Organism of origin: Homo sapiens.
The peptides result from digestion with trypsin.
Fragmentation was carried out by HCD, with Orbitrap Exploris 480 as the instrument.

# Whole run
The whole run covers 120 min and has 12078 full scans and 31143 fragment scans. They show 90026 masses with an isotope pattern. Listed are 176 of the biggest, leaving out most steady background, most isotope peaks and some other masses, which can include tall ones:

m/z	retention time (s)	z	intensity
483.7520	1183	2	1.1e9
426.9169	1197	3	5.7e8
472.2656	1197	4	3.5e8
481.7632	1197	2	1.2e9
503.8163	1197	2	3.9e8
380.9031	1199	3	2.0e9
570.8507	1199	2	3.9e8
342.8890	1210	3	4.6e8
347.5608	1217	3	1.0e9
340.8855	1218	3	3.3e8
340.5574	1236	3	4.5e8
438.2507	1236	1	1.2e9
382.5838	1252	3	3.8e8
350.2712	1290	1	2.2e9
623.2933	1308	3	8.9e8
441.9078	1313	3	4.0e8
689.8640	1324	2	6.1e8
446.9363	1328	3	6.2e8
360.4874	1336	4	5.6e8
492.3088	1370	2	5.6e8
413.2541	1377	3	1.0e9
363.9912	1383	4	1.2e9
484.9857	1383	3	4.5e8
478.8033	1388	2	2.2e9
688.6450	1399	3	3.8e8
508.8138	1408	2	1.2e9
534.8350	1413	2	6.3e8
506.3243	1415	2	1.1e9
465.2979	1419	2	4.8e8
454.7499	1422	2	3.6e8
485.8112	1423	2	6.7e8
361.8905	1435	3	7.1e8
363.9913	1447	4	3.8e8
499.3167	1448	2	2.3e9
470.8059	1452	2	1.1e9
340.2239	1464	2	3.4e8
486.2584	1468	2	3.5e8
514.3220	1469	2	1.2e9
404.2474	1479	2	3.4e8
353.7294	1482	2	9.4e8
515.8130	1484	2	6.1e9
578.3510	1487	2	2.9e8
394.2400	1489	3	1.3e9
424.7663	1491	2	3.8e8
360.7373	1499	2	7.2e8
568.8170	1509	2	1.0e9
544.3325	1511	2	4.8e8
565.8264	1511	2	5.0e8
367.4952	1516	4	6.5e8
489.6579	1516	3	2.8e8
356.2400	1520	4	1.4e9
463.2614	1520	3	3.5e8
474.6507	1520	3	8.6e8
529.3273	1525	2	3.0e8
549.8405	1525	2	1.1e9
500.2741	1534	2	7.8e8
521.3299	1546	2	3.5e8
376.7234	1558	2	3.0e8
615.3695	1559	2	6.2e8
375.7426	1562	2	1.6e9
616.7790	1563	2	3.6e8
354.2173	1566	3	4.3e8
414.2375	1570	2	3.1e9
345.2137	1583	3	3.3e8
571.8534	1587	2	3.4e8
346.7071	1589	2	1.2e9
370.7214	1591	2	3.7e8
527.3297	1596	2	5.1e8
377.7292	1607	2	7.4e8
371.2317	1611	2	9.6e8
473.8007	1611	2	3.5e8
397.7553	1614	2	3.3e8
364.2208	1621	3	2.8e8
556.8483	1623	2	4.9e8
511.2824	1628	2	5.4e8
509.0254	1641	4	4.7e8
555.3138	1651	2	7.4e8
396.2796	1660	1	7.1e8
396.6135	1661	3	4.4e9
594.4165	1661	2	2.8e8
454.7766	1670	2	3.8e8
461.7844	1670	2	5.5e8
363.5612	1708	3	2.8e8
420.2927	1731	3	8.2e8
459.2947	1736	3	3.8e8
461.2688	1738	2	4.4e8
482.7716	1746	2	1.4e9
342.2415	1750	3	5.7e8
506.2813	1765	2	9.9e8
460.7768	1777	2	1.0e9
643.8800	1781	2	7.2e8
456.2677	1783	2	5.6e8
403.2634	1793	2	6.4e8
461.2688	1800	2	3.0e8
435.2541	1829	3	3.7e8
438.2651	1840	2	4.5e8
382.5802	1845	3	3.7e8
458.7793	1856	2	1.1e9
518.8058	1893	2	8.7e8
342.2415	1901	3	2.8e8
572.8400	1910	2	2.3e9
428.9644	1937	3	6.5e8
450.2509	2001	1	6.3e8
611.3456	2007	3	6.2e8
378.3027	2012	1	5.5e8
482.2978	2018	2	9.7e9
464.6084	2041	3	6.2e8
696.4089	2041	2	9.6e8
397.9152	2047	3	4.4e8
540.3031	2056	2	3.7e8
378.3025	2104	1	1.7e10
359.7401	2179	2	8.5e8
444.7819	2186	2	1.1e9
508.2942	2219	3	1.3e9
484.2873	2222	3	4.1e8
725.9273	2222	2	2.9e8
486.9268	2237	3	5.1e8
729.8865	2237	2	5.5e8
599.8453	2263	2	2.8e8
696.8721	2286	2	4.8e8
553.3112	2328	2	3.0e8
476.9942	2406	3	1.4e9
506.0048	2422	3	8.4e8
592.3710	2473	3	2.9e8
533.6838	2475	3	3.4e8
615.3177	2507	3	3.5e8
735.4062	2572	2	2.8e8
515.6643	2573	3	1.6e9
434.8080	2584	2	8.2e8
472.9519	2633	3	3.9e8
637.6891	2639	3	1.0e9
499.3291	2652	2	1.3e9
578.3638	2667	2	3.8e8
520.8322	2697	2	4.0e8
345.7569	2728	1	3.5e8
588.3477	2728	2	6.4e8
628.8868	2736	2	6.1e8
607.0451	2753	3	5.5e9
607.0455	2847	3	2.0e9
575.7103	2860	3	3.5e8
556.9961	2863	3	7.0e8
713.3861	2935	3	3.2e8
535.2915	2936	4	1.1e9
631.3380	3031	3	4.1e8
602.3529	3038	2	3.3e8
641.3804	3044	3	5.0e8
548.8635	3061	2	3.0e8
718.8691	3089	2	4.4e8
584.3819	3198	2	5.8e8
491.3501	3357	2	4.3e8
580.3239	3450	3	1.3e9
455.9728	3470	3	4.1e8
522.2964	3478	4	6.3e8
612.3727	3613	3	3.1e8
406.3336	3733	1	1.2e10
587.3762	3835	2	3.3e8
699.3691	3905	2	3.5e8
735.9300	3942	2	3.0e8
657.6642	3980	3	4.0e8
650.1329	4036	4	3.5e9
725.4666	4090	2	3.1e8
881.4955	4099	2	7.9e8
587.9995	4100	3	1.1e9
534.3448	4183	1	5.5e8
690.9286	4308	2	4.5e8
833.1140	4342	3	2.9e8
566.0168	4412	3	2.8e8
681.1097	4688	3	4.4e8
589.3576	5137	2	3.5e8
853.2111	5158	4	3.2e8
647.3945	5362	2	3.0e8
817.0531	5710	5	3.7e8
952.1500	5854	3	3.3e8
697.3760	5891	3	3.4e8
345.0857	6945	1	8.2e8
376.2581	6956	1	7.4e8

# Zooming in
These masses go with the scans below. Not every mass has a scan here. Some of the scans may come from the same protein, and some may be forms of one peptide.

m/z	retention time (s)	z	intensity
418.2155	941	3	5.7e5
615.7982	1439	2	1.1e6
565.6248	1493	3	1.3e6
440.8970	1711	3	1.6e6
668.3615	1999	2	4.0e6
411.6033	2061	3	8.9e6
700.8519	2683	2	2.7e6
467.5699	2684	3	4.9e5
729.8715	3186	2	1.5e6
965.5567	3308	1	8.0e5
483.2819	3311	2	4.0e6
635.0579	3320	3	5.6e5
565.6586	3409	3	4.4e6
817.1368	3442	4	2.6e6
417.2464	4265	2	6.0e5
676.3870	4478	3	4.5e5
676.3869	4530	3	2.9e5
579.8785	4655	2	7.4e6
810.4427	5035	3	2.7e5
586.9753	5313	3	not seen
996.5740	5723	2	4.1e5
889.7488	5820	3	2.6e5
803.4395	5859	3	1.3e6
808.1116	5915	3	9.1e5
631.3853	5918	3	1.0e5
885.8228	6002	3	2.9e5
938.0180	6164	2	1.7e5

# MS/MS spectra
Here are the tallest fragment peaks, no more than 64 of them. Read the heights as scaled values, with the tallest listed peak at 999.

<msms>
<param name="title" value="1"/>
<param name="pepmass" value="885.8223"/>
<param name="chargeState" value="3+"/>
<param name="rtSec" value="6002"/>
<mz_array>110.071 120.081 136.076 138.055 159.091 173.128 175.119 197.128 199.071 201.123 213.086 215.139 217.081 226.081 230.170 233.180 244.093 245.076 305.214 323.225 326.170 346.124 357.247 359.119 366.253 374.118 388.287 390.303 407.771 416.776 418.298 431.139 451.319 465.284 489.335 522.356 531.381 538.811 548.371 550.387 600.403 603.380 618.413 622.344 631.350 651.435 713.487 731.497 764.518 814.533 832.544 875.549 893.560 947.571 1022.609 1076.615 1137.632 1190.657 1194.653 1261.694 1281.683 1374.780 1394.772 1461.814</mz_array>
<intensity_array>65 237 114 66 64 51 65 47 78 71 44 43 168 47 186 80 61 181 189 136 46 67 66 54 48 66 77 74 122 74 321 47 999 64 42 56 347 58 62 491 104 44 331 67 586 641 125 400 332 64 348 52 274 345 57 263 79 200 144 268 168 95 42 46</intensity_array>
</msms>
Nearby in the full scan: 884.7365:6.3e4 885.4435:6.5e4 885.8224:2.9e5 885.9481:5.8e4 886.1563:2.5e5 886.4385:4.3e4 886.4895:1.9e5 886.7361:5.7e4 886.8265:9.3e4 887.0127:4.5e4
Ion assignments: y1 +K[+304.2071] at 451.319, y2 +V at 550.387, y3 +T at 651.435, y4 +L at 764.518, y5 +E at 893.560, y6 +E at 1022.609, y7 +N[+0.9840] at 1137.632, y8 +G at 1194.653, y9 +S at 1281.683, y10 +L at 1394.772, b1 +[+304.2071]-L at 418.298, b2 +I at 531.381, b3 +S at 618.413, b4 +L at 731.497, b5 +T at 832.544, b6 +D at 947.571, b7 +E at 1076.615, b8 +N at 1190.657, b9 +A at 1261.694, b10 +L at 1374.780, b11 +S at 1461.814, y5-H2O at 875.549, b3-H2O at 600.403, b4-H2O at 713.487, b5-H2O at 814.533, a1 at 390.303, internal-IS-CO at 173.128, internal-LT-H2O at 197.128, internal-TD-H2O at 199.071, internal-IS at 201.123, internal-LT at 215.139, internal-TD at 217.081, internal-EN-H2O at 226.081, internal-EN at 244.093, internal-DE at 245.076, internal-TDE at 346.124, internal-DEN at 359.119, internal-N[+0.9840]EE at 374.118, internal-GN[+0.9840]EE at 431.139, cleaved tag at 305.214
Rank 1: [+304.2071]-LISLTDENALSGN[+0.9840]EELTVK[+304.2071]
P(correct): 98%

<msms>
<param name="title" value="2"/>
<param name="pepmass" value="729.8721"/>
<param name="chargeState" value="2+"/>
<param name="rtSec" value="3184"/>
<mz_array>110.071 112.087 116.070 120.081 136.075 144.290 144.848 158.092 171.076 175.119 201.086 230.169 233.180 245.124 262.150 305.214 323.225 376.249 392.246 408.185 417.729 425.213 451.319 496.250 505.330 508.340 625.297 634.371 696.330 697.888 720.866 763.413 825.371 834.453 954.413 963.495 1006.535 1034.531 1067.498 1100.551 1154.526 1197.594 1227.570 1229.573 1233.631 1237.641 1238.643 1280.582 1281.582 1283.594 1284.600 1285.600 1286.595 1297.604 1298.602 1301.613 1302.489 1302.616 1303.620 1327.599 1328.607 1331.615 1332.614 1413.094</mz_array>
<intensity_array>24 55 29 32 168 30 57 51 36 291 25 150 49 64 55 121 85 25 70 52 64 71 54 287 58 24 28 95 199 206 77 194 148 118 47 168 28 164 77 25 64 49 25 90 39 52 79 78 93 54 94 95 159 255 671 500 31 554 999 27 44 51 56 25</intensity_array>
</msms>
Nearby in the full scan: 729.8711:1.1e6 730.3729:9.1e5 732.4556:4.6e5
Ion assignments: y1 +R at 175.119, y2 +S at 262.150, y3 +Y at 425.213, y4 +A at 496.250, y5 +E at 625.297, y6 +A at 696.330, y7 +E at 825.371, y8 +E at 954.413, y9 +L at 1067.498, b1 +[+304.2071]-S at 392.246, b2 +L at 505.330, b3 +E at 634.371, b4 +E at 763.413, b5 +A at 834.453, b6 +E at 963.495, b7 +A at 1034.531, b8 +Y at 1197.594, y1-NH3 at 158.092, y2-NH3 at 245.124, y3-NH3 at 408.185, a7 at 1006.535, precursor-H2O++ at 720.866, imm. R-NH3 at 112.087, imm. Y at 136.075, cleaved tag at 305.214
Rank 1: [+304.2071]-SLEEAEAYSR
P(correct): 99%

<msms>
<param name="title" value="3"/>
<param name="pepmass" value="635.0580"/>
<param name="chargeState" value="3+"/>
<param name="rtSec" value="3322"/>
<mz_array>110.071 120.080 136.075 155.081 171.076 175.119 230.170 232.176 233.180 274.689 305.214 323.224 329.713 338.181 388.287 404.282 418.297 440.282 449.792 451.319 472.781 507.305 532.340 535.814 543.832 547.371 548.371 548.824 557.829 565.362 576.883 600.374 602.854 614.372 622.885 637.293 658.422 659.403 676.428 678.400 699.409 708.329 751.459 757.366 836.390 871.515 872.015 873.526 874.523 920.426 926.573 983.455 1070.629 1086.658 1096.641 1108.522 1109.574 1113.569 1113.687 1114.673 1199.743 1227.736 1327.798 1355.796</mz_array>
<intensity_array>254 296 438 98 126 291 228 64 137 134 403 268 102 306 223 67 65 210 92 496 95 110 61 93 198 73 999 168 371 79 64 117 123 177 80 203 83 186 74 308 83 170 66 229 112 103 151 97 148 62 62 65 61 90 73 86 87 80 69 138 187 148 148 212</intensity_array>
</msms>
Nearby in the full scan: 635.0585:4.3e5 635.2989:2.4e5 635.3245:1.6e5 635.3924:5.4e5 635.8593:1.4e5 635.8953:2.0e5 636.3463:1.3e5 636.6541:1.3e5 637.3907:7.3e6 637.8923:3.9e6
Ion assignments: y1 +K[+304.2071] at 451.319, y2 +P at 548.371, y2++ at 274.689, y3 +Q at 676.428, b6 at 926.573, b7++ +S at 507.305, b8++ +T at 557.829, b9 +I at 1227.736, b9++ at 614.372, b10 +Q at 1355.796, b10++ at 678.400, y3-H2O at 658.422, y3-NH3 at 659.403, y5-NH3 at 873.526, y10-H2O at 1327.798, b4-NH3 at 699.409, b8-H2O at 1096.641, b8-H2O++ at 548.824, a9 at 1199.743, cleaved tag at 305.214
Rank 1: [+304.2071]-RPASPISTIQPK[+304.2071]
P(correct): 99%

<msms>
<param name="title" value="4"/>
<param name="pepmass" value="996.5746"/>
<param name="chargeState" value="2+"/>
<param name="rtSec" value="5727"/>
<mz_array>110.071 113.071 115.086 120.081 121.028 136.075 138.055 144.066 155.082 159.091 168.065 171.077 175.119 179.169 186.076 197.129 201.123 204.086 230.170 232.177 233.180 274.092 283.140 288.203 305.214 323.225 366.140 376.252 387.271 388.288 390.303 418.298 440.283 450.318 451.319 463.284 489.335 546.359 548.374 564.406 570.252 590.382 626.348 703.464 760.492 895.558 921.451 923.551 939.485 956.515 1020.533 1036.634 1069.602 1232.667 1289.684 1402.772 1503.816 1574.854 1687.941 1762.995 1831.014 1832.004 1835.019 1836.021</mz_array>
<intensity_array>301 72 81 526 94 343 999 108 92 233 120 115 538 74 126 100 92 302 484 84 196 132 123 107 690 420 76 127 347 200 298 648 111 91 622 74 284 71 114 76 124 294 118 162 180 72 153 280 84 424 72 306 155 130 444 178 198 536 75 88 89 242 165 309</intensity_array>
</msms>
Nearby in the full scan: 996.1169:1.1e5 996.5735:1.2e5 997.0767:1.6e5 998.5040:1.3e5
Ion assignments: y1 +R at 175.119, y2 +L at 288.203, y3 +V at 387.271, y8 at 956.515, y9 +L at 1069.602, y10 +Y at 1232.667, y11 +G at 1289.684, y12 +L at 1402.772, y13 +T at 1503.816, y14 +A at 1574.854, b1 +[+304.2071]-I at 418.298, b2 +A at 489.335, b3 +T at 590.382, b4 +L at 703.464, b5 +G at 760.492, b6 +Y at 923.551, b7 +L at 1036.634, y8-NH3 at 939.485, a1 at 390.303, a6 at 895.558, internal-PTQQD at 570.252, imm. Y at 136.075, cleaved tag at 305.214
Rank 1: [+304.2071]-IATLGYLPTQQDVLR
P(correct): 99%

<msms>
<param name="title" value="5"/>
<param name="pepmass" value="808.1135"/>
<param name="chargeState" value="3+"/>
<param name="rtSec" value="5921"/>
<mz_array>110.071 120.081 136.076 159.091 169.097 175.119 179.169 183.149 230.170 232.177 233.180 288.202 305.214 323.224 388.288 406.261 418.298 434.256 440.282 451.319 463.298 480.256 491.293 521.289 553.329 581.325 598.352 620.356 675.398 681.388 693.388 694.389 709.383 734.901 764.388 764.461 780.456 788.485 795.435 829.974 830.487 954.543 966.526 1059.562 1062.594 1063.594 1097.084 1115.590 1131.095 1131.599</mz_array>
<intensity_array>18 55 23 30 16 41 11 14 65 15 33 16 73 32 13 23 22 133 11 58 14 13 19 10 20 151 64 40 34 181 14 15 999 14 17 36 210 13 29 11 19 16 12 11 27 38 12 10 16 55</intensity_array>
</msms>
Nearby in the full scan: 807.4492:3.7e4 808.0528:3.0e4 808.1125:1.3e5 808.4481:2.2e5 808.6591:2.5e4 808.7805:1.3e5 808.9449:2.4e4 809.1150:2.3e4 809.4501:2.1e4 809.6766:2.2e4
Ion assignments: y1 +R at 175.119, y4 +FGT at 480.256, y6 +TI at 694.389, y8 +FI at 954.543, y11++ +E[+14.0157]EK[+304.2071] at 829.974, y14++ +GTD at 966.526, b1 +[+304.2071]-W at 491.293, b4 +GTD at 764.388, b7++ +E[+14.0157]EK[+304.2071] at 734.901, a1 at 463.298, imm. F at 120.081, imm. W at 159.091, cleaved tag at 305.214
Rank 1: [+304.2071]-WGTDE[+14.0157]EK[+304.2071]FITIFGTR
P(correct): 20%
Other candidates: [+304.2071]-WGTDEE[+14.0157]K[+304.2071]FITIFGTR 20%
These differ only in where the modification sits.

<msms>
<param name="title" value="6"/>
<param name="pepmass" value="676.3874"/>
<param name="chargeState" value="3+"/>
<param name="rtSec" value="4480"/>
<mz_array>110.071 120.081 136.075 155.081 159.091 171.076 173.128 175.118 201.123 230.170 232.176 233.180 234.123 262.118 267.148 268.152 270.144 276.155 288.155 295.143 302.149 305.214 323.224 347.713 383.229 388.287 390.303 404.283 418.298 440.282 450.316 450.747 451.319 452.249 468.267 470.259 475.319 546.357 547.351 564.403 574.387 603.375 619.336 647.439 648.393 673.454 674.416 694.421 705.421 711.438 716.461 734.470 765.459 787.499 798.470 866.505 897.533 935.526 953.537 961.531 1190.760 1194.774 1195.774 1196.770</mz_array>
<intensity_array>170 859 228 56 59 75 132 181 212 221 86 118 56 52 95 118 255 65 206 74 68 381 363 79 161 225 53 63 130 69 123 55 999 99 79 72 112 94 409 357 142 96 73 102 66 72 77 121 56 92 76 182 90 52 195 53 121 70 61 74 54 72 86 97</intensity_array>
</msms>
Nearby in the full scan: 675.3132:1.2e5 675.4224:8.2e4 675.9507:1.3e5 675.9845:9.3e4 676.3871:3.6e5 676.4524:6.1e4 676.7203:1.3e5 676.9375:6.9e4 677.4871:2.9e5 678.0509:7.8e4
Ion assignments: y1 +K[+304.2071] at 451.319, y2 +I at 564.403, y3 +M[+15.9949] at 711.438, y4 +S at 798.470, y5 +Y at 961.531, b2 +K[+304.2071]N at 547.351, b3 +F at 694.421, b3++ at 347.713, b4 +A at 765.459, b4++ at 383.229, b5 +T at 866.505, b6 +S at 953.537, y3-CH4SO at 647.439, y4-CH4SO at 734.470, y5-CH4SO at 897.533, b6-H2O at 935.526, b6-H2O++ at 468.267, internal-SL-CO at 173.128, internal-SL at 201.123, internal-NF-CO at 234.123, internal-NF at 262.118, imm. F at 120.081, imm. Y at 136.075, cleaved tag at 305.214
Rank 1: K[+304.2071]NFATSLYSM[+15.9949]IK[+304.2071]
P(correct): 98%

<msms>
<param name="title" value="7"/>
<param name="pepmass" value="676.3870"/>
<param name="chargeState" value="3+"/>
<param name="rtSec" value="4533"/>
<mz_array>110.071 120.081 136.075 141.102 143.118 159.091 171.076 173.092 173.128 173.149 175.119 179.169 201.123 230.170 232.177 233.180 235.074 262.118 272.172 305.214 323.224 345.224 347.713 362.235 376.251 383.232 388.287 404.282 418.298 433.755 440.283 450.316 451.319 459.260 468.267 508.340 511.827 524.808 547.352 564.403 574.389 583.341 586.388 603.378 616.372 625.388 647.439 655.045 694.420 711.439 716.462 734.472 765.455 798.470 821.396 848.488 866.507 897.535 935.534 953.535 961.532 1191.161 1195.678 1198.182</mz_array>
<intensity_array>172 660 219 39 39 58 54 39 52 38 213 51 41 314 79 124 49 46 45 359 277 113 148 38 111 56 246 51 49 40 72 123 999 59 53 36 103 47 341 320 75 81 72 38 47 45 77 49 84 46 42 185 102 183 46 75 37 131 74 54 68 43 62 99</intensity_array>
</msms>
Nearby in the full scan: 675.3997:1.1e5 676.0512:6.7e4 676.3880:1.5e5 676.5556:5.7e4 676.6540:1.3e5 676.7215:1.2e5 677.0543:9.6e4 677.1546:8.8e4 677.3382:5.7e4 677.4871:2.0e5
The same precursor as scan 6. Recurring here: scan 6's b4++, b5, b6, y1, y2, y3, y4 and y5.
Ion assignments: y1 +K[+304.2071] at 451.319, y2 +I at 564.403, y3 +M[+15.9949] at 711.439, y4 +S at 798.470, y5 +Y at 961.532, b2 +K[+304.2071]N at 547.352, b3 +F at 694.420, b3++ at 347.713, b4 +A at 765.455, b4++ at 383.232, b5 +T at 866.507, b5++ at 433.755, b6 +S at 953.535, y3-CH4SO at 647.439, y4-CH4SO at 734.472, y5-CH4SO at 897.535, b5-H2O at 848.488, b6-H2O at 935.534, b6-H2O++ at 468.267, b7-H2O++ at 524.808, internal-AT at 173.092, internal-SL-CO at 173.128, internal-SL at 201.123, internal-SM[+15.9949] at 235.074, internal-NF at 262.118, imm. F at 120.081, imm. Y at 136.075, cleaved tag at 305.214
Rank 1: K[+304.2071]NFATSLYSM[+15.9949]IK[+304.2071]
P(correct): 90%
Other candidates: [+304.2071]-KNFATSLYSM[+15.9949]IK[+304.2071] 10%
These differ only in where the modification sits.

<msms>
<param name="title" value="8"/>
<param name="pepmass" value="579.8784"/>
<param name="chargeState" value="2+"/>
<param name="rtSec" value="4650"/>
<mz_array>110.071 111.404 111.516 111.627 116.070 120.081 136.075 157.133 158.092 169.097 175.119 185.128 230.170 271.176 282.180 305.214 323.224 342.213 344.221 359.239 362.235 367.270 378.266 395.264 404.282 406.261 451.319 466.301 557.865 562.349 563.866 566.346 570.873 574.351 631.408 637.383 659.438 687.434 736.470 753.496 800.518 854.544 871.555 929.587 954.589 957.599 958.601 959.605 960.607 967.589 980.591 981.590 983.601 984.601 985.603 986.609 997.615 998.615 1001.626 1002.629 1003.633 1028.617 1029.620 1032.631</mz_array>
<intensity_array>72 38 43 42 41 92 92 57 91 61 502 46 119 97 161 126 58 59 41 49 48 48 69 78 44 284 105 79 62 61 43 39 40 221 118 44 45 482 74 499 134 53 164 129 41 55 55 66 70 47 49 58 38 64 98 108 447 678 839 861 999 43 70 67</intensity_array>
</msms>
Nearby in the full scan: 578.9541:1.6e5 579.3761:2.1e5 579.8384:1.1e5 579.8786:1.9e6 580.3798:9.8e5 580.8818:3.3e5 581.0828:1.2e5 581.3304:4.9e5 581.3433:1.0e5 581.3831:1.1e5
Ion assignments: y1 +R at 175.119, y3 +AL at 359.239, y7 at 753.496, b1 +[+304.2071]-T at 406.261, b3 +PA at 574.351, b4 +L at 687.434, b5 +I at 800.518, b6 +A at 871.555, y1-NH3 at 158.092, y2-NH3 at 271.176, y3-NH3 at 342.213, y7-NH3 at 736.470, a1 at 378.266, a4 at 659.438, precursor-H2O++ at 570.873, internal-PAL at 282.180, internal-PALI at 395.264, internal-PALIA at 466.301, cleaved tag at 305.214
Rank 1: [+304.2071]-TPALIALR
P(correct): 99%

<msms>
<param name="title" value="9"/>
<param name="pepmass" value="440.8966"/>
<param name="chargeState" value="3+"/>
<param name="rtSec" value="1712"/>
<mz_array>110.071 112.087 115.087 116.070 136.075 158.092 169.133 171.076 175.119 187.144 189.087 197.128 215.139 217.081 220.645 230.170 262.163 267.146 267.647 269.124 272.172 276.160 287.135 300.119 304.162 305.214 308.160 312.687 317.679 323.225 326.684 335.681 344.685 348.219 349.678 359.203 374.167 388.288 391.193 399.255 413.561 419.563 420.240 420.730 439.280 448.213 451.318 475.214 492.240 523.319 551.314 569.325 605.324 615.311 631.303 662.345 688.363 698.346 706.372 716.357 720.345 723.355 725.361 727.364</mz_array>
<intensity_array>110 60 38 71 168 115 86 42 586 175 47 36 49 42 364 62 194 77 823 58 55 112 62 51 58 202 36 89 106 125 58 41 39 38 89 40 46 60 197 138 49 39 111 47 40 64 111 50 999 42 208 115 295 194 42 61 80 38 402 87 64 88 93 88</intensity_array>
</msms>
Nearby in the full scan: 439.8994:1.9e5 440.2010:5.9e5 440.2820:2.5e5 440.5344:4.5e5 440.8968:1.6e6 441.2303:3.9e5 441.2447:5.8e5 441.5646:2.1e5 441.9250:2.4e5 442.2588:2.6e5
Ion assignments: y1 +R at 175.119, y2 +E at 304.162, y3 +S at 391.193, y4 +T at 492.240, y5 +I at 605.324, y6 +T at 706.372, b2 +[+304.2071]-YM[+15.9949] at 615.311, b3 +T at 716.357, y1-NH3 at 158.092, y2-NH3 at 287.135, y3-NH3 at 374.167, y4-NH3 at 475.214, y6-H2O++ at 344.685, b2-CH4SO at 551.314, b3-H2O at 698.346, a3 at 688.363, precursor-CH4SO+++ at 419.563, internal-TS-H2O at 171.076, internal-TI-CO at 187.144, internal-TS at 189.087, internal-TI-H2O at 197.128, internal-TI at 215.139, internal-SE at 217.081, imm. R-NH3 at 112.087, imm. Y at 136.075, cleaved tag at 305.214
Rank 1: [+304.2071]-YM[+15.9949]TITSER
P(correct): 99%

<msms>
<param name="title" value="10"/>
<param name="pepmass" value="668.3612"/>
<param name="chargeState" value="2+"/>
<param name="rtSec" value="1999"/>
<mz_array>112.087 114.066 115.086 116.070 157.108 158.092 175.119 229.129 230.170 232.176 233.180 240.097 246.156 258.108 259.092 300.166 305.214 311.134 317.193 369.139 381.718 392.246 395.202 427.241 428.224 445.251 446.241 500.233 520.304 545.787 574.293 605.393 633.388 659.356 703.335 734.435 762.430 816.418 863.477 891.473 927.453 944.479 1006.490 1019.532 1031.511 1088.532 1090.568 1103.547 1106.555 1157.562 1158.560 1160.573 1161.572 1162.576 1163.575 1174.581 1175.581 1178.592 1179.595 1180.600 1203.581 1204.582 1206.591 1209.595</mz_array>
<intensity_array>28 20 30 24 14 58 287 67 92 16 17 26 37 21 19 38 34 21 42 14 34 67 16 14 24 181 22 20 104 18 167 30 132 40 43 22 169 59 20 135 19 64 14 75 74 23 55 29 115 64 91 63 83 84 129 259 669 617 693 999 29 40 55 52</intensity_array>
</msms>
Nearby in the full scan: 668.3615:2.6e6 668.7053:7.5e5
Ion assignments: y1 +R at 175.119, y2 +A at 246.156, y3 +A at 317.193, y4 +Q at 445.251, y5 +E at 574.293, y6 +E at 703.335, y7 +L at 816.418, y8 +Q at 944.479, b1 +[+304.2071]-S at 392.246, b2 +Q at 520.304, b3 +L at 633.388, b4 +E at 762.430, b5 +E at 891.473, b6 +Q at 1019.532, b7 +A at 1090.568, y1-H2O at 157.108, y1-NH3 at 158.092, y2-NH3 at 229.129, y3-NH3 at 300.166, y4-H2O at 427.241, y4-NH3 at 428.224, y8-NH3 at 927.453, a3 at 605.393, a4 at 734.435, a5 at 863.477, precursor-H2O++ at 659.356, internal-QLEE at 500.233, imm. R-NH3 at 112.087, cleaved tag at 305.214
Rank 1: [+304.2071]-SQLEEQAAR
P(correct): 99%

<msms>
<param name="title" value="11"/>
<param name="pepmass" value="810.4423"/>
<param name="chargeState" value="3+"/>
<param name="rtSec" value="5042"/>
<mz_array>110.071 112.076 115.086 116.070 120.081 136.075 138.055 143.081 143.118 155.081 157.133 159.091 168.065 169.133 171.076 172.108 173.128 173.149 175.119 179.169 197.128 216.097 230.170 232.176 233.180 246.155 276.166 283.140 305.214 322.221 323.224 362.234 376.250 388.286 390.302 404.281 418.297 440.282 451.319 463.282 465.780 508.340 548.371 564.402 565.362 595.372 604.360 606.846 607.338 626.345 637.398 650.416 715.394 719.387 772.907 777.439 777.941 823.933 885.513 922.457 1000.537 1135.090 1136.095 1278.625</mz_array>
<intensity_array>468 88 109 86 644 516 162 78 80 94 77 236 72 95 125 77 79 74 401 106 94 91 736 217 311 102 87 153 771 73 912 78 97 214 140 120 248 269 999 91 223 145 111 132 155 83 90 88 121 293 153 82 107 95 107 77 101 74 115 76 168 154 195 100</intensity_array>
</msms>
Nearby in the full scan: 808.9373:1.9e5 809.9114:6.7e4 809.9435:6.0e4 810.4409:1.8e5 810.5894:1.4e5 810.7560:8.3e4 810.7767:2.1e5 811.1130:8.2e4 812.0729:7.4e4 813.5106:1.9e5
Ion assignments: y1 +K[+304.2071] at 451.319, y2 +W at 637.398, y4 +TF at 885.513, y5 +D at 1000.537, y7 +YN[+0.9840] at 1278.625, b1 +[+304.2071]-I at 418.297, b3 +AD at 604.360, b4 +D at 719.387, b7++ +K[+304.2071]YN[+0.9840] at 715.394, b8++ +D at 772.907, a1 at 390.302, imm. F at 120.081, imm. Y at 136.075, imm. W at 159.091, cleaved tag at 305.214
Rank 1: [+304.2071]-IADDK[+304.2071]YN[+0.9840]DTFWK[+304.2071]
P(correct): 98%

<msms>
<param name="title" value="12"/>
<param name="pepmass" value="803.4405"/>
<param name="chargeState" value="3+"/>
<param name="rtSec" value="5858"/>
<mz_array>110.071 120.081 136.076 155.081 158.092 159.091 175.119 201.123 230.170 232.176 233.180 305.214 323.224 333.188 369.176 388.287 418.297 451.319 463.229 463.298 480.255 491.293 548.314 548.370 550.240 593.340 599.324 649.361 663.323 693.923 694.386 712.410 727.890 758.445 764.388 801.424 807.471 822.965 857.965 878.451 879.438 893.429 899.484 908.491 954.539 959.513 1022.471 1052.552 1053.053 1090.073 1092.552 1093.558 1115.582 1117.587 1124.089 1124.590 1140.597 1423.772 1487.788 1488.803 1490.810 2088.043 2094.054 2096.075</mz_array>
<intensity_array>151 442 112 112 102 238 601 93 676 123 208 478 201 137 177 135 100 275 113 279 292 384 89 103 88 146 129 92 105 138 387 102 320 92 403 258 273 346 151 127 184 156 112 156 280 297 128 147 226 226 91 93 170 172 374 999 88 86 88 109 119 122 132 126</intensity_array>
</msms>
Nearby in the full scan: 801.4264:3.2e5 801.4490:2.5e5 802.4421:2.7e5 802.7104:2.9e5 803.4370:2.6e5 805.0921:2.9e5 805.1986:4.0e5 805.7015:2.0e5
Ion assignments: y1 +R at 175.119, y3 +GT at 333.188, y4 +F at 480.255, y5 +I at 593.340, y6 +T at 694.386, y7 +I at 807.471, y8 +F at 954.539, y9++ +K[+304.2071] at 693.923, y10++ +E at 758.445, y11++ +E at 822.965, y14++ +GTD at 959.513, b1 +[+304.2071]-W at 491.293, b2 +G at 548.314, b3 +T at 649.361, b4 +D at 764.388, b5 +E at 893.429, b6 +E at 1022.471, b7++ +K[+304.2071] at 727.890, b8++ +F at 801.424, b9++ +I at 857.965, b10++ +T at 908.491, y1-NH3 at 158.092, y4-NH3 at 463.229, b10-H2O++ at 899.484, a1 at 463.298, imm. F at 120.081, imm. W at 159.091, cleaved tag at 305.214
Rank 1: [+304.2071]-WGTDEEK[+304.2071]FITIFGTR
P(correct): 99%

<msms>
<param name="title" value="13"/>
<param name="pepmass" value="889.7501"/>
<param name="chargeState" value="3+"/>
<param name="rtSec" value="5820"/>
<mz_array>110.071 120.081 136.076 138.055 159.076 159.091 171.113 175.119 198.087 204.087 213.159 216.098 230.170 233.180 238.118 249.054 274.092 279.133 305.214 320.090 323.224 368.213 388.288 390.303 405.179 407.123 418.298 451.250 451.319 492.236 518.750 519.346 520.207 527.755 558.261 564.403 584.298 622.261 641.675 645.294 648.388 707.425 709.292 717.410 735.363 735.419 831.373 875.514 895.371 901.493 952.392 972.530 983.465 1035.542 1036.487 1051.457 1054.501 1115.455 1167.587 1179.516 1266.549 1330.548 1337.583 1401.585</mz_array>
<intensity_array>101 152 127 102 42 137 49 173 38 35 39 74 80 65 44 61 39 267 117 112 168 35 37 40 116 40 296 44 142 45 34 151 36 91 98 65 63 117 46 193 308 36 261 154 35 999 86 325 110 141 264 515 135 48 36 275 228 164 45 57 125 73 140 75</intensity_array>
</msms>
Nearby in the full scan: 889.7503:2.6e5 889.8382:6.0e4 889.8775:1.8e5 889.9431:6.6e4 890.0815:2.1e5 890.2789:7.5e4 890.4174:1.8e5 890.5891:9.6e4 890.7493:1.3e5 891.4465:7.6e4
Ion assignments: y1 +R at 175.119, y5 at 622.261, y6 +S at 709.292, y7 +W at 895.371, y8 +G at 952.392, y9 +Y at 1115.455, y11 +SQ at 1330.548, y12 +A at 1401.585, b1 +[+304.2071]-L at 418.298, b2 +T at 519.346, b3 +E at 648.388, b4 +S at 735.419, b6 +PC[+47.9847] at 983.465, b7 +A at 1054.501, b8 +L at 1167.587, y5-CH4SO at 558.261, y6-CH4SO at 645.294, y7-CH4SO at 831.373, y9-CH4SO at 1051.457, y10-CH4SO at 1179.516, y11-CH4SO at 1266.549, y12-CH4SO at 1337.583, b4-H2O at 717.410, b7-H2O at 1036.487, a1 at 390.303, a4 at 707.425, internal-AS at 159.076, internal-VA at 171.113, internal-SQ-H2O at 198.087, internal-LV at 213.159, internal-SQ at 216.098, internal-PC[+47.9847] at 249.054, internal-PC[+47.9847]A at 320.090, internal-SPC[+47.9847]A at 407.123, imm. Y at 136.076, imm. W at 159.091, cleaved tag at 305.214
Rank 1: [+304.2071]-LTESPC[+47.9847]ALVASQYGWSGNM[+15.9949]ER
P(correct): 90%

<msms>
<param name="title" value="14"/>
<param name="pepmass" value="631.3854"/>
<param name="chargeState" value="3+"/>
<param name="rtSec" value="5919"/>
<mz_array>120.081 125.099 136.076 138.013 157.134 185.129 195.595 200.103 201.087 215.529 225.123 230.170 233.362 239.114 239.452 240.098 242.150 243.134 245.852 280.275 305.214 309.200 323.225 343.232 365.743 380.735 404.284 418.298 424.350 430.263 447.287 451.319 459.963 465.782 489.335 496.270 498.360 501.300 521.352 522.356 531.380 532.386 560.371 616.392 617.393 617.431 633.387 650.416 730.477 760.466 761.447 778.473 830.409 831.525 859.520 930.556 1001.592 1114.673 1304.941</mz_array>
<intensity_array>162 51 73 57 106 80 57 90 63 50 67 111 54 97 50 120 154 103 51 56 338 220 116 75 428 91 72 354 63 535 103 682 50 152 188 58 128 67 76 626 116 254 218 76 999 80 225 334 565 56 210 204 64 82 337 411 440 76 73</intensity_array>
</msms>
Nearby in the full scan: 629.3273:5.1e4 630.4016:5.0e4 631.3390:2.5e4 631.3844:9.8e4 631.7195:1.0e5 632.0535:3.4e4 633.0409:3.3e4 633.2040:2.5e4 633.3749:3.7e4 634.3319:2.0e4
Ion assignments: y1 +K[+304.2071] at 451.319, y2 +A at 522.356, y3 +Q at 650.416, y4 +Q at 778.473, b1 +[+304.2071]-L at 418.298, b2 +A at 489.335, b3 +Q at 617.393, b4 +L at 730.477, b5 +E at 859.520, b6 +A at 930.556, b7 +A at 1001.592, b8 +L at 1114.673, y3-NH3 at 633.387, y4-H2O at 760.466, y4-NH3 at 761.447, a5 at 831.525, internal-AL-CO at 157.134, internal-AL at 185.129, internal-AQ at 200.103, internal-EA at 201.087, internal-LE-H2O at 225.123, internal-QL at 242.150, internal-LE at 243.134, cleaved tag at 305.214
Rank 1: [+304.2071]-LAQLEAALQQAK[+304.2071]
P(correct): 99%

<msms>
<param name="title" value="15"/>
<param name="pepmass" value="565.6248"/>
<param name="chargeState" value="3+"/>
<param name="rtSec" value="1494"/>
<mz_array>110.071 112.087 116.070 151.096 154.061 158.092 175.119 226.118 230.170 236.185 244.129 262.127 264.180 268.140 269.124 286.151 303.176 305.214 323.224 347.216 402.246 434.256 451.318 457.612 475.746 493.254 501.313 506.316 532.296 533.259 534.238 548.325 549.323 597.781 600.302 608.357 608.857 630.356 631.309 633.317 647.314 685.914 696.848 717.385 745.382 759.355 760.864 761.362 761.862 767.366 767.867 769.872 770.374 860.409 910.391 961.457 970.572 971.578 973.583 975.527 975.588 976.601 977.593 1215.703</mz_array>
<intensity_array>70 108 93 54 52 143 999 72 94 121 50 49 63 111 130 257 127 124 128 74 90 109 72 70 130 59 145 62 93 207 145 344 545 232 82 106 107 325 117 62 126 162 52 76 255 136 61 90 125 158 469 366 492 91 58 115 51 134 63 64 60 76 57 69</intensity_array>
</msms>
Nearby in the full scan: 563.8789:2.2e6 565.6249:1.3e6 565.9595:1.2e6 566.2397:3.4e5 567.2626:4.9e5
Ion assignments: y1 +R at 175.119, y2 +Q at 303.176, y3 +V at 402.246, y4 +V at 501.313, y5 +E at 630.356, y6 +D at 745.382, y7 +D at 860.409, y8 +T at 961.457, y11++ +GSR at 631.309, b1 +[+304.2071]-E at 434.256, b6++ at 475.746, b7++ +D at 533.259, b8++ +E at 597.781, b9++ +V at 647.314, b10++ +V at 696.848, y1-NH3 at 158.092, y2-NH3 at 286.151, b4-NH3 at 717.385, imm. R-NH3 at 112.087, cleaved tag at 305.214
Rank 1: [+304.2071]-EGSRTDDEVVQR
P(correct): 99%

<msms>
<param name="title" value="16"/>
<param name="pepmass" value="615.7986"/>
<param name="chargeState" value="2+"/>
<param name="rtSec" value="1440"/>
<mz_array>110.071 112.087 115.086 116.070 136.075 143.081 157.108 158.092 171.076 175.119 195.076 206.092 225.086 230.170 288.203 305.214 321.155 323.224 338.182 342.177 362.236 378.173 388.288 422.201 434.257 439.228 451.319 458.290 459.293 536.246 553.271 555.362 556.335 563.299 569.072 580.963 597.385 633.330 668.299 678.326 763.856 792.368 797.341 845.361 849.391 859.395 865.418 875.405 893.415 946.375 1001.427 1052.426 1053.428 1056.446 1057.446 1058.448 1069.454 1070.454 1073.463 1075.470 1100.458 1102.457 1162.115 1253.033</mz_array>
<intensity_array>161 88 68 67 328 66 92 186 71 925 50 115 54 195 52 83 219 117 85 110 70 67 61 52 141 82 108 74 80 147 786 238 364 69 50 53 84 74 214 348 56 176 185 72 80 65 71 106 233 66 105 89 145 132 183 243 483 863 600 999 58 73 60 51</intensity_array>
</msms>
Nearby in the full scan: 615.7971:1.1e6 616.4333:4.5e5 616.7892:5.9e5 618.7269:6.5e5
Ion assignments: y1 +R at 175.119, y2 +Y at 338.182, y3 +T at 439.228, y4 +N at 553.271, y5 +D at 668.299, y6 +E at 797.341, b1 +[+304.2071]-E at 434.257, b2 +E at 563.299, b3 +D at 678.326, b4 +N at 792.368, b5 +T at 893.415, y1-H2O at 157.108, y1-NH3 at 158.092, y2-NH3 at 321.155, y3-NH3 at 422.201, y4-NH3 at 536.246, b5-H2O at 875.405, a5 at 865.418, imm. R-NH3 at 112.087, imm. Y at 136.075, cleaved tag at 305.214
Rank 1: [+304.2071]-EEDNTYR
P(correct): 99%

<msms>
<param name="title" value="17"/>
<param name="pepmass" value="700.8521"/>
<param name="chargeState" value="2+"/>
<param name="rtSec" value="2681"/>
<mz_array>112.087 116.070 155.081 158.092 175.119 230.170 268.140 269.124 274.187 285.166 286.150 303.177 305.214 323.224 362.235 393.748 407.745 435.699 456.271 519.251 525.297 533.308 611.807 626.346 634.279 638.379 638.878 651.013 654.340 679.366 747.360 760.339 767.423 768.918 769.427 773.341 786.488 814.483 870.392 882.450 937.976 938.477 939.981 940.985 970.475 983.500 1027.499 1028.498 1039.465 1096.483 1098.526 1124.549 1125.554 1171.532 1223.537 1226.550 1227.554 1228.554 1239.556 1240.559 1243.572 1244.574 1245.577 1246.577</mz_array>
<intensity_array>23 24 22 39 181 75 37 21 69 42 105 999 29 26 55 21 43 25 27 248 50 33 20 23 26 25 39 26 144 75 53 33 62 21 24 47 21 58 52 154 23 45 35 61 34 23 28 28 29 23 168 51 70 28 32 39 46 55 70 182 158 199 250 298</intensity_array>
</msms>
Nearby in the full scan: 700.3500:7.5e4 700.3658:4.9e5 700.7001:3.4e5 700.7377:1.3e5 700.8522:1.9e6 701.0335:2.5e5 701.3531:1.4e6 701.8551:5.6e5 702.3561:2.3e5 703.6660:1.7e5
Ion assignments: y1 +R at 175.119, y2 +Q at 303.177, y4 +TD at 519.251, y5 +D at 634.279, y6 +L at 747.360, y8 +YE at 1039.465, b1 +[+304.2071]-G at 362.235, b2 +Y at 525.297, b3 +E at 654.340, b4 +L at 767.423, b5 +D at 882.450, b6 +T at 983.500, b7 +D at 1098.526, y1-NH3 at 158.092, y2-H2O at 285.166, y2-NH3 at 286.150, a3 at 626.346, imm. R-NH3 at 112.087, cleaved tag at 305.214
Rank 1: [+304.2071]-GYELDTDQR
P(correct): 99%

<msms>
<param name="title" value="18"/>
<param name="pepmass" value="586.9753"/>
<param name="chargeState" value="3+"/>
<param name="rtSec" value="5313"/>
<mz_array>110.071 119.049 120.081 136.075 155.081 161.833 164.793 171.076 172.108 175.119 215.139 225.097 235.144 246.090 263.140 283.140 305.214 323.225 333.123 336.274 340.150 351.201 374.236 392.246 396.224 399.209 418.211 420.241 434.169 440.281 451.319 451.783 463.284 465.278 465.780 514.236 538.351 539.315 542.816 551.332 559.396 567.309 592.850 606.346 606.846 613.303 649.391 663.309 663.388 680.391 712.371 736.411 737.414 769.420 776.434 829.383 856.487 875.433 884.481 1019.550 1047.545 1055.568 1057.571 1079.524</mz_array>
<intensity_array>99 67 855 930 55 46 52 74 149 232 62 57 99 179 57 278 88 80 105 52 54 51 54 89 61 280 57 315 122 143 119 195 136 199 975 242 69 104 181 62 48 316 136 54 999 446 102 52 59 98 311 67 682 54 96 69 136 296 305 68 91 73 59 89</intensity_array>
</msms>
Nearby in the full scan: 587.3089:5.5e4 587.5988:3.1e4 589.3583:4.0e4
Ion assignments: y1 +R at 175.119, y3 +SH at 399.209, y4 +D at 514.236, y5 +V at 613.303, y6 +V at 712.371, y7 +Y at 875.433, y9 +GF at 1079.524, b1 +[+304.2071]-D at 420.241, b2 +F at 567.309, b3 +L at 680.391, b4 +G at 737.414, b5 +F at 884.481, b6 +Y at 1047.545, a1 at 392.246, a2 at 539.315, a5 at 856.487, a6 at 1019.550, internal-SH at 225.097, internal-YV-CO at 235.144, internal-YV at 263.140, imm. H at 110.071, imm. F at 120.081, imm. Y at 136.075, cleaved tag at 305.214
Rank 1: [+304.2071]-DFLGFYVVDSHR
P(correct): 99%

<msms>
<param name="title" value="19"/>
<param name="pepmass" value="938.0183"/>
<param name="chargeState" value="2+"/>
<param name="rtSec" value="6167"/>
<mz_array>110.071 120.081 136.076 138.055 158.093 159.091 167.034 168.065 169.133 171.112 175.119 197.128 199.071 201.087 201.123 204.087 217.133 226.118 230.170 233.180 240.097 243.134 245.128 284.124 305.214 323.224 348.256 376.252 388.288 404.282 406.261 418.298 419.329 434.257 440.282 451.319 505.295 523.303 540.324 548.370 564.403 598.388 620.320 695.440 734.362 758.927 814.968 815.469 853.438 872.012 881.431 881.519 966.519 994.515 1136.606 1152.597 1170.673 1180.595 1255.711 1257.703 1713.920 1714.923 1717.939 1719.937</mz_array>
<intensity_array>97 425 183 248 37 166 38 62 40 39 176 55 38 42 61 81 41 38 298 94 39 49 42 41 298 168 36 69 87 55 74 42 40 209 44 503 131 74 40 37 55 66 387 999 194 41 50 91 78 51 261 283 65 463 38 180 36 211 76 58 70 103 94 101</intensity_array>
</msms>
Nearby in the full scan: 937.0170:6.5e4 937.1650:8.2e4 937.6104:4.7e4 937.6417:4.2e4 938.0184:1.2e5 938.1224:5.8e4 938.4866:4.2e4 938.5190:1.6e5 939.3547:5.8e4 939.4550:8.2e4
Ion assignments: y1 +K[+304.2071] at 451.319, y2 +F at 598.388, y3 +P at 695.440, y4 +W at 881.519, y7 +NFL at 1255.711, b1 +[+304.2071]-E at 434.257, b2 +A at 505.295, b3 +N[+0.9840] at 620.320, b4 +N at 734.362, b5 +F at 881.431, b6 +L at 994.515, b7 +W at 1180.595, a1 at 406.261, a5 at 853.438, a6 at 966.519, a7 at 1152.597, internal-PF-CO at 217.133, internal-PF at 245.128, imm. F at 120.081, imm. W at 159.091, cleaved tag at 305.214
Rank 1: [+304.2071]-EAN[+0.9840]NFLWPFK[+304.2071]
P(correct): 99%

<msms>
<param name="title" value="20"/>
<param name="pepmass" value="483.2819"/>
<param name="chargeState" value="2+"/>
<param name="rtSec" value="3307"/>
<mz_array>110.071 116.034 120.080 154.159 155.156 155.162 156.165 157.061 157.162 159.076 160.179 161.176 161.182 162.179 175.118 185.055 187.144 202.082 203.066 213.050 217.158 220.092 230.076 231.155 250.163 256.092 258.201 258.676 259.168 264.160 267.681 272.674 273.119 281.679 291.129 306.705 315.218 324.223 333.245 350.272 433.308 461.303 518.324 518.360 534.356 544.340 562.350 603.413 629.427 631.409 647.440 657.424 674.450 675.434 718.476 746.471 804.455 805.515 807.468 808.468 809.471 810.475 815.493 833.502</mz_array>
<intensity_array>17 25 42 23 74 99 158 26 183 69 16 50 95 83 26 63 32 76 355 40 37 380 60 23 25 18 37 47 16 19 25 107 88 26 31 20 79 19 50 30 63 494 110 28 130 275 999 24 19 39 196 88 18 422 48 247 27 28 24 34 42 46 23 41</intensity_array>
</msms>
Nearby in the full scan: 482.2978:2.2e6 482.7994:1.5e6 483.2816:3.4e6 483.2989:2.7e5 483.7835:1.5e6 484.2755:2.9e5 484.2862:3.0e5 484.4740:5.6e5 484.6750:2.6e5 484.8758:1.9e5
Ion assignments: y3 +SGG at 220.092, y4 +A at 291.129, b2 +[+304.2071]-GV at 461.303, b3 +T at 562.350, b4 +I at 675.434, b5 +A at 746.471, b6 +S at 833.502, y3-H2O at 202.082, y4-H2O at 273.119, b3-H2O at 544.340, b4-H2O at 657.424, b6-H2O at 815.493, a2 at 433.308, a3 at 534.356, a4 at 647.440, a5 at 718.476, internal-AS at 159.076
Rank 1: [+304.2071]-GVTIASGG
P(correct): 98%

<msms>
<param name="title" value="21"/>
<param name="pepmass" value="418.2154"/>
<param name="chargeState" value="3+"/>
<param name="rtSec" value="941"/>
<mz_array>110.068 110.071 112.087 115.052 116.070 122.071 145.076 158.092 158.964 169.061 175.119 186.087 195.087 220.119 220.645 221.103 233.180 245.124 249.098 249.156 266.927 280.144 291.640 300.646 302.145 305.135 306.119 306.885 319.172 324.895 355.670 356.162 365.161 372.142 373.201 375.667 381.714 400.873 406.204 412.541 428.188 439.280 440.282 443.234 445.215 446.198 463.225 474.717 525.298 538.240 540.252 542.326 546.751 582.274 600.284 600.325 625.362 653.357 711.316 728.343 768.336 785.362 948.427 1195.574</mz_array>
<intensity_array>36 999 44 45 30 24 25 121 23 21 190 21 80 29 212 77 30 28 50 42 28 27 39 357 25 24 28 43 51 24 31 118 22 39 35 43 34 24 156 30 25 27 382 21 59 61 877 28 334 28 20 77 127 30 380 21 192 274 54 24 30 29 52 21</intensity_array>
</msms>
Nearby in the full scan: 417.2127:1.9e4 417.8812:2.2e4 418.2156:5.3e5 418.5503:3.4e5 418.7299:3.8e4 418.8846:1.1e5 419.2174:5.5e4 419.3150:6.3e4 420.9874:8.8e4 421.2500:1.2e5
Ion assignments: y1 +R at 175.119, y3 +GS at 319.172, y4 +S at 406.204, y5 +G at 463.225, y6 +H at 600.284, y6++ at 300.646, y7 +Q at 728.343, y8 +G at 785.362, b2 +[+304.2071]-YG at 525.298, b3 +Q at 653.357, y1-NH3 at 158.092, y2-NH3 at 245.124, y3-NH3 at 302.145, y5-H2O at 445.215, y5-NH3 at 446.198, y6-H2O at 582.274, y6-H2O++ at 291.640, y7-NH3 at 711.316, y7-H2O++ at 355.670, y7-NH3++ at 356.162, y8-NH3 at 768.336, a1 at 440.282, a3 at 625.362, precursor-NH3+++ at 412.541, internal-GQ at 186.087, internal-HG at 195.087, imm. H at 110.071, imm. R-NH3 at 112.087
Rank 1: [+304.2071]-YGQHGSGSR
P(correct): 99%

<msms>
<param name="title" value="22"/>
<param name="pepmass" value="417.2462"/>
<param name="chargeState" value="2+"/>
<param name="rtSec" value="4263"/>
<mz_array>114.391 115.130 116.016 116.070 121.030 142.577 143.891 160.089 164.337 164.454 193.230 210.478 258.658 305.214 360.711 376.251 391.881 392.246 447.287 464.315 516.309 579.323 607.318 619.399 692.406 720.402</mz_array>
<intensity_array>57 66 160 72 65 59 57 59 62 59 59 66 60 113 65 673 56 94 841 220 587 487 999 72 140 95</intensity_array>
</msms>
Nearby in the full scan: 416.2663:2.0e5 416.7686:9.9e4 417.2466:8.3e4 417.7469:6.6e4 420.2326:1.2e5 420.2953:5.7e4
Ion assignments: -
Rank 1: unassigned

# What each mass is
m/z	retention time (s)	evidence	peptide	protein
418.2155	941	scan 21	[+304.2071]-YGQHGSGSR	HRNR, a contaminant
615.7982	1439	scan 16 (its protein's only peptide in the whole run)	[+304.2071]-EEDNTYR	AP1G1 (rests on one peptide)
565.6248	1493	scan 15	[+304.2071]-EGSRTDDEVVQR	HSP90B1
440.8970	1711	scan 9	[+304.2071]-YM[+15.9949]TITSER	EFEMP2
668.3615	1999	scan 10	[+304.2071]-SQLEEQAAR	KRT80 (or a close relative), a contaminant
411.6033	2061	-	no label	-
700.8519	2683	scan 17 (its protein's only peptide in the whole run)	[+304.2071]-GYELDTDQR	MEGF6 (rests on one peptide)
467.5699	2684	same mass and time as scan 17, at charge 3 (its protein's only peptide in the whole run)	[+304.2071]-GYELDTDQR	MEGF6 (rests on one peptide)
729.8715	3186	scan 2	[+304.2071]-SLEEAEAYSR	KRT80 (or a close relative), a contaminant
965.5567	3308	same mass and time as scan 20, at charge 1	[+304.2071]-GVTIASGG	MACROH2A1 (or a close relative)
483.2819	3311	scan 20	[+304.2071]-GVTIASGG	MACROH2A1 (or a close relative)
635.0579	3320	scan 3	[+304.2071]-RPASPISTIQPK[+304.2071]	C8G
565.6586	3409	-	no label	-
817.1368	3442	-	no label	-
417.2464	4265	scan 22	no label	-
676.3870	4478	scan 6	K[+304.2071]NFATSLYSM[+15.9949]IK[+304.2071]	ANXA5
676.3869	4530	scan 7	K[+304.2071]NFATSLYSM[+15.9949]IK[+304.2071] (site uncertain)	ANXA5
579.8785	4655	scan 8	[+304.2071]-TPALIALR	AKR1C1 (or a close relative)
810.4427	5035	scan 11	[+304.2071]-IADDK[+304.2071]YN[+0.9840]DTFWK[+304.2071]	HSP90B1
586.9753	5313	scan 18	[+304.2071]-DFLGFYVVDSHR	ITIH3
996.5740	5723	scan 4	[+304.2071]-IATLGYLPTQQDVLR	GNA11
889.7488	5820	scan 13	[+304.2071]-LTESPC[+47.9847]ALVASQYGWSGNM[+15.9949]ER	HSP90B1
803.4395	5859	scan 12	[+304.2071]-WGTDEEK[+304.2071]FITIFGTR	ANXA5
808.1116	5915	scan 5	[+304.2071]-WGTDE[+14.0157]EK[+304.2071]FITIFGTR (only a guess)	ANXA5, if the peptide is right
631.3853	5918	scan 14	[+304.2071]-LAQLEAALQQAK[+304.2071]	KRT80 (or a close relative), a contaminant
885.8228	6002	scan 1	[+304.2071]-LISLTDENALSGN[+0.9840]EELTVK[+304.2071]	HSP90B1
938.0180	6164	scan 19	[+304.2071]-EAN[+0.9840]NFLWPFK[+304.2071]	RPL7

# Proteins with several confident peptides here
- Scans 1, 11, 13 and 15: 4 peptides of Endoplasmin (HSP90B1, P14625). These scans cover residues 40-51, 117-135, 475-486 and 640-660 of its 803 residues.
- Scans 2, 10 and 14: 3 peptides of Keratin, type II cytoskeletal 80 (KRT80, Q6KB66), a common contaminant. These scans cover residues 266-284 and 345-356 of its 452 residues.
- Scans 6, 7 and 12: 2 peptides of Annexin A5 (ANXA5, P08758). These scans cover residues 187-201 and 290-301 of its 320 residues. Scan 5 may belong here too.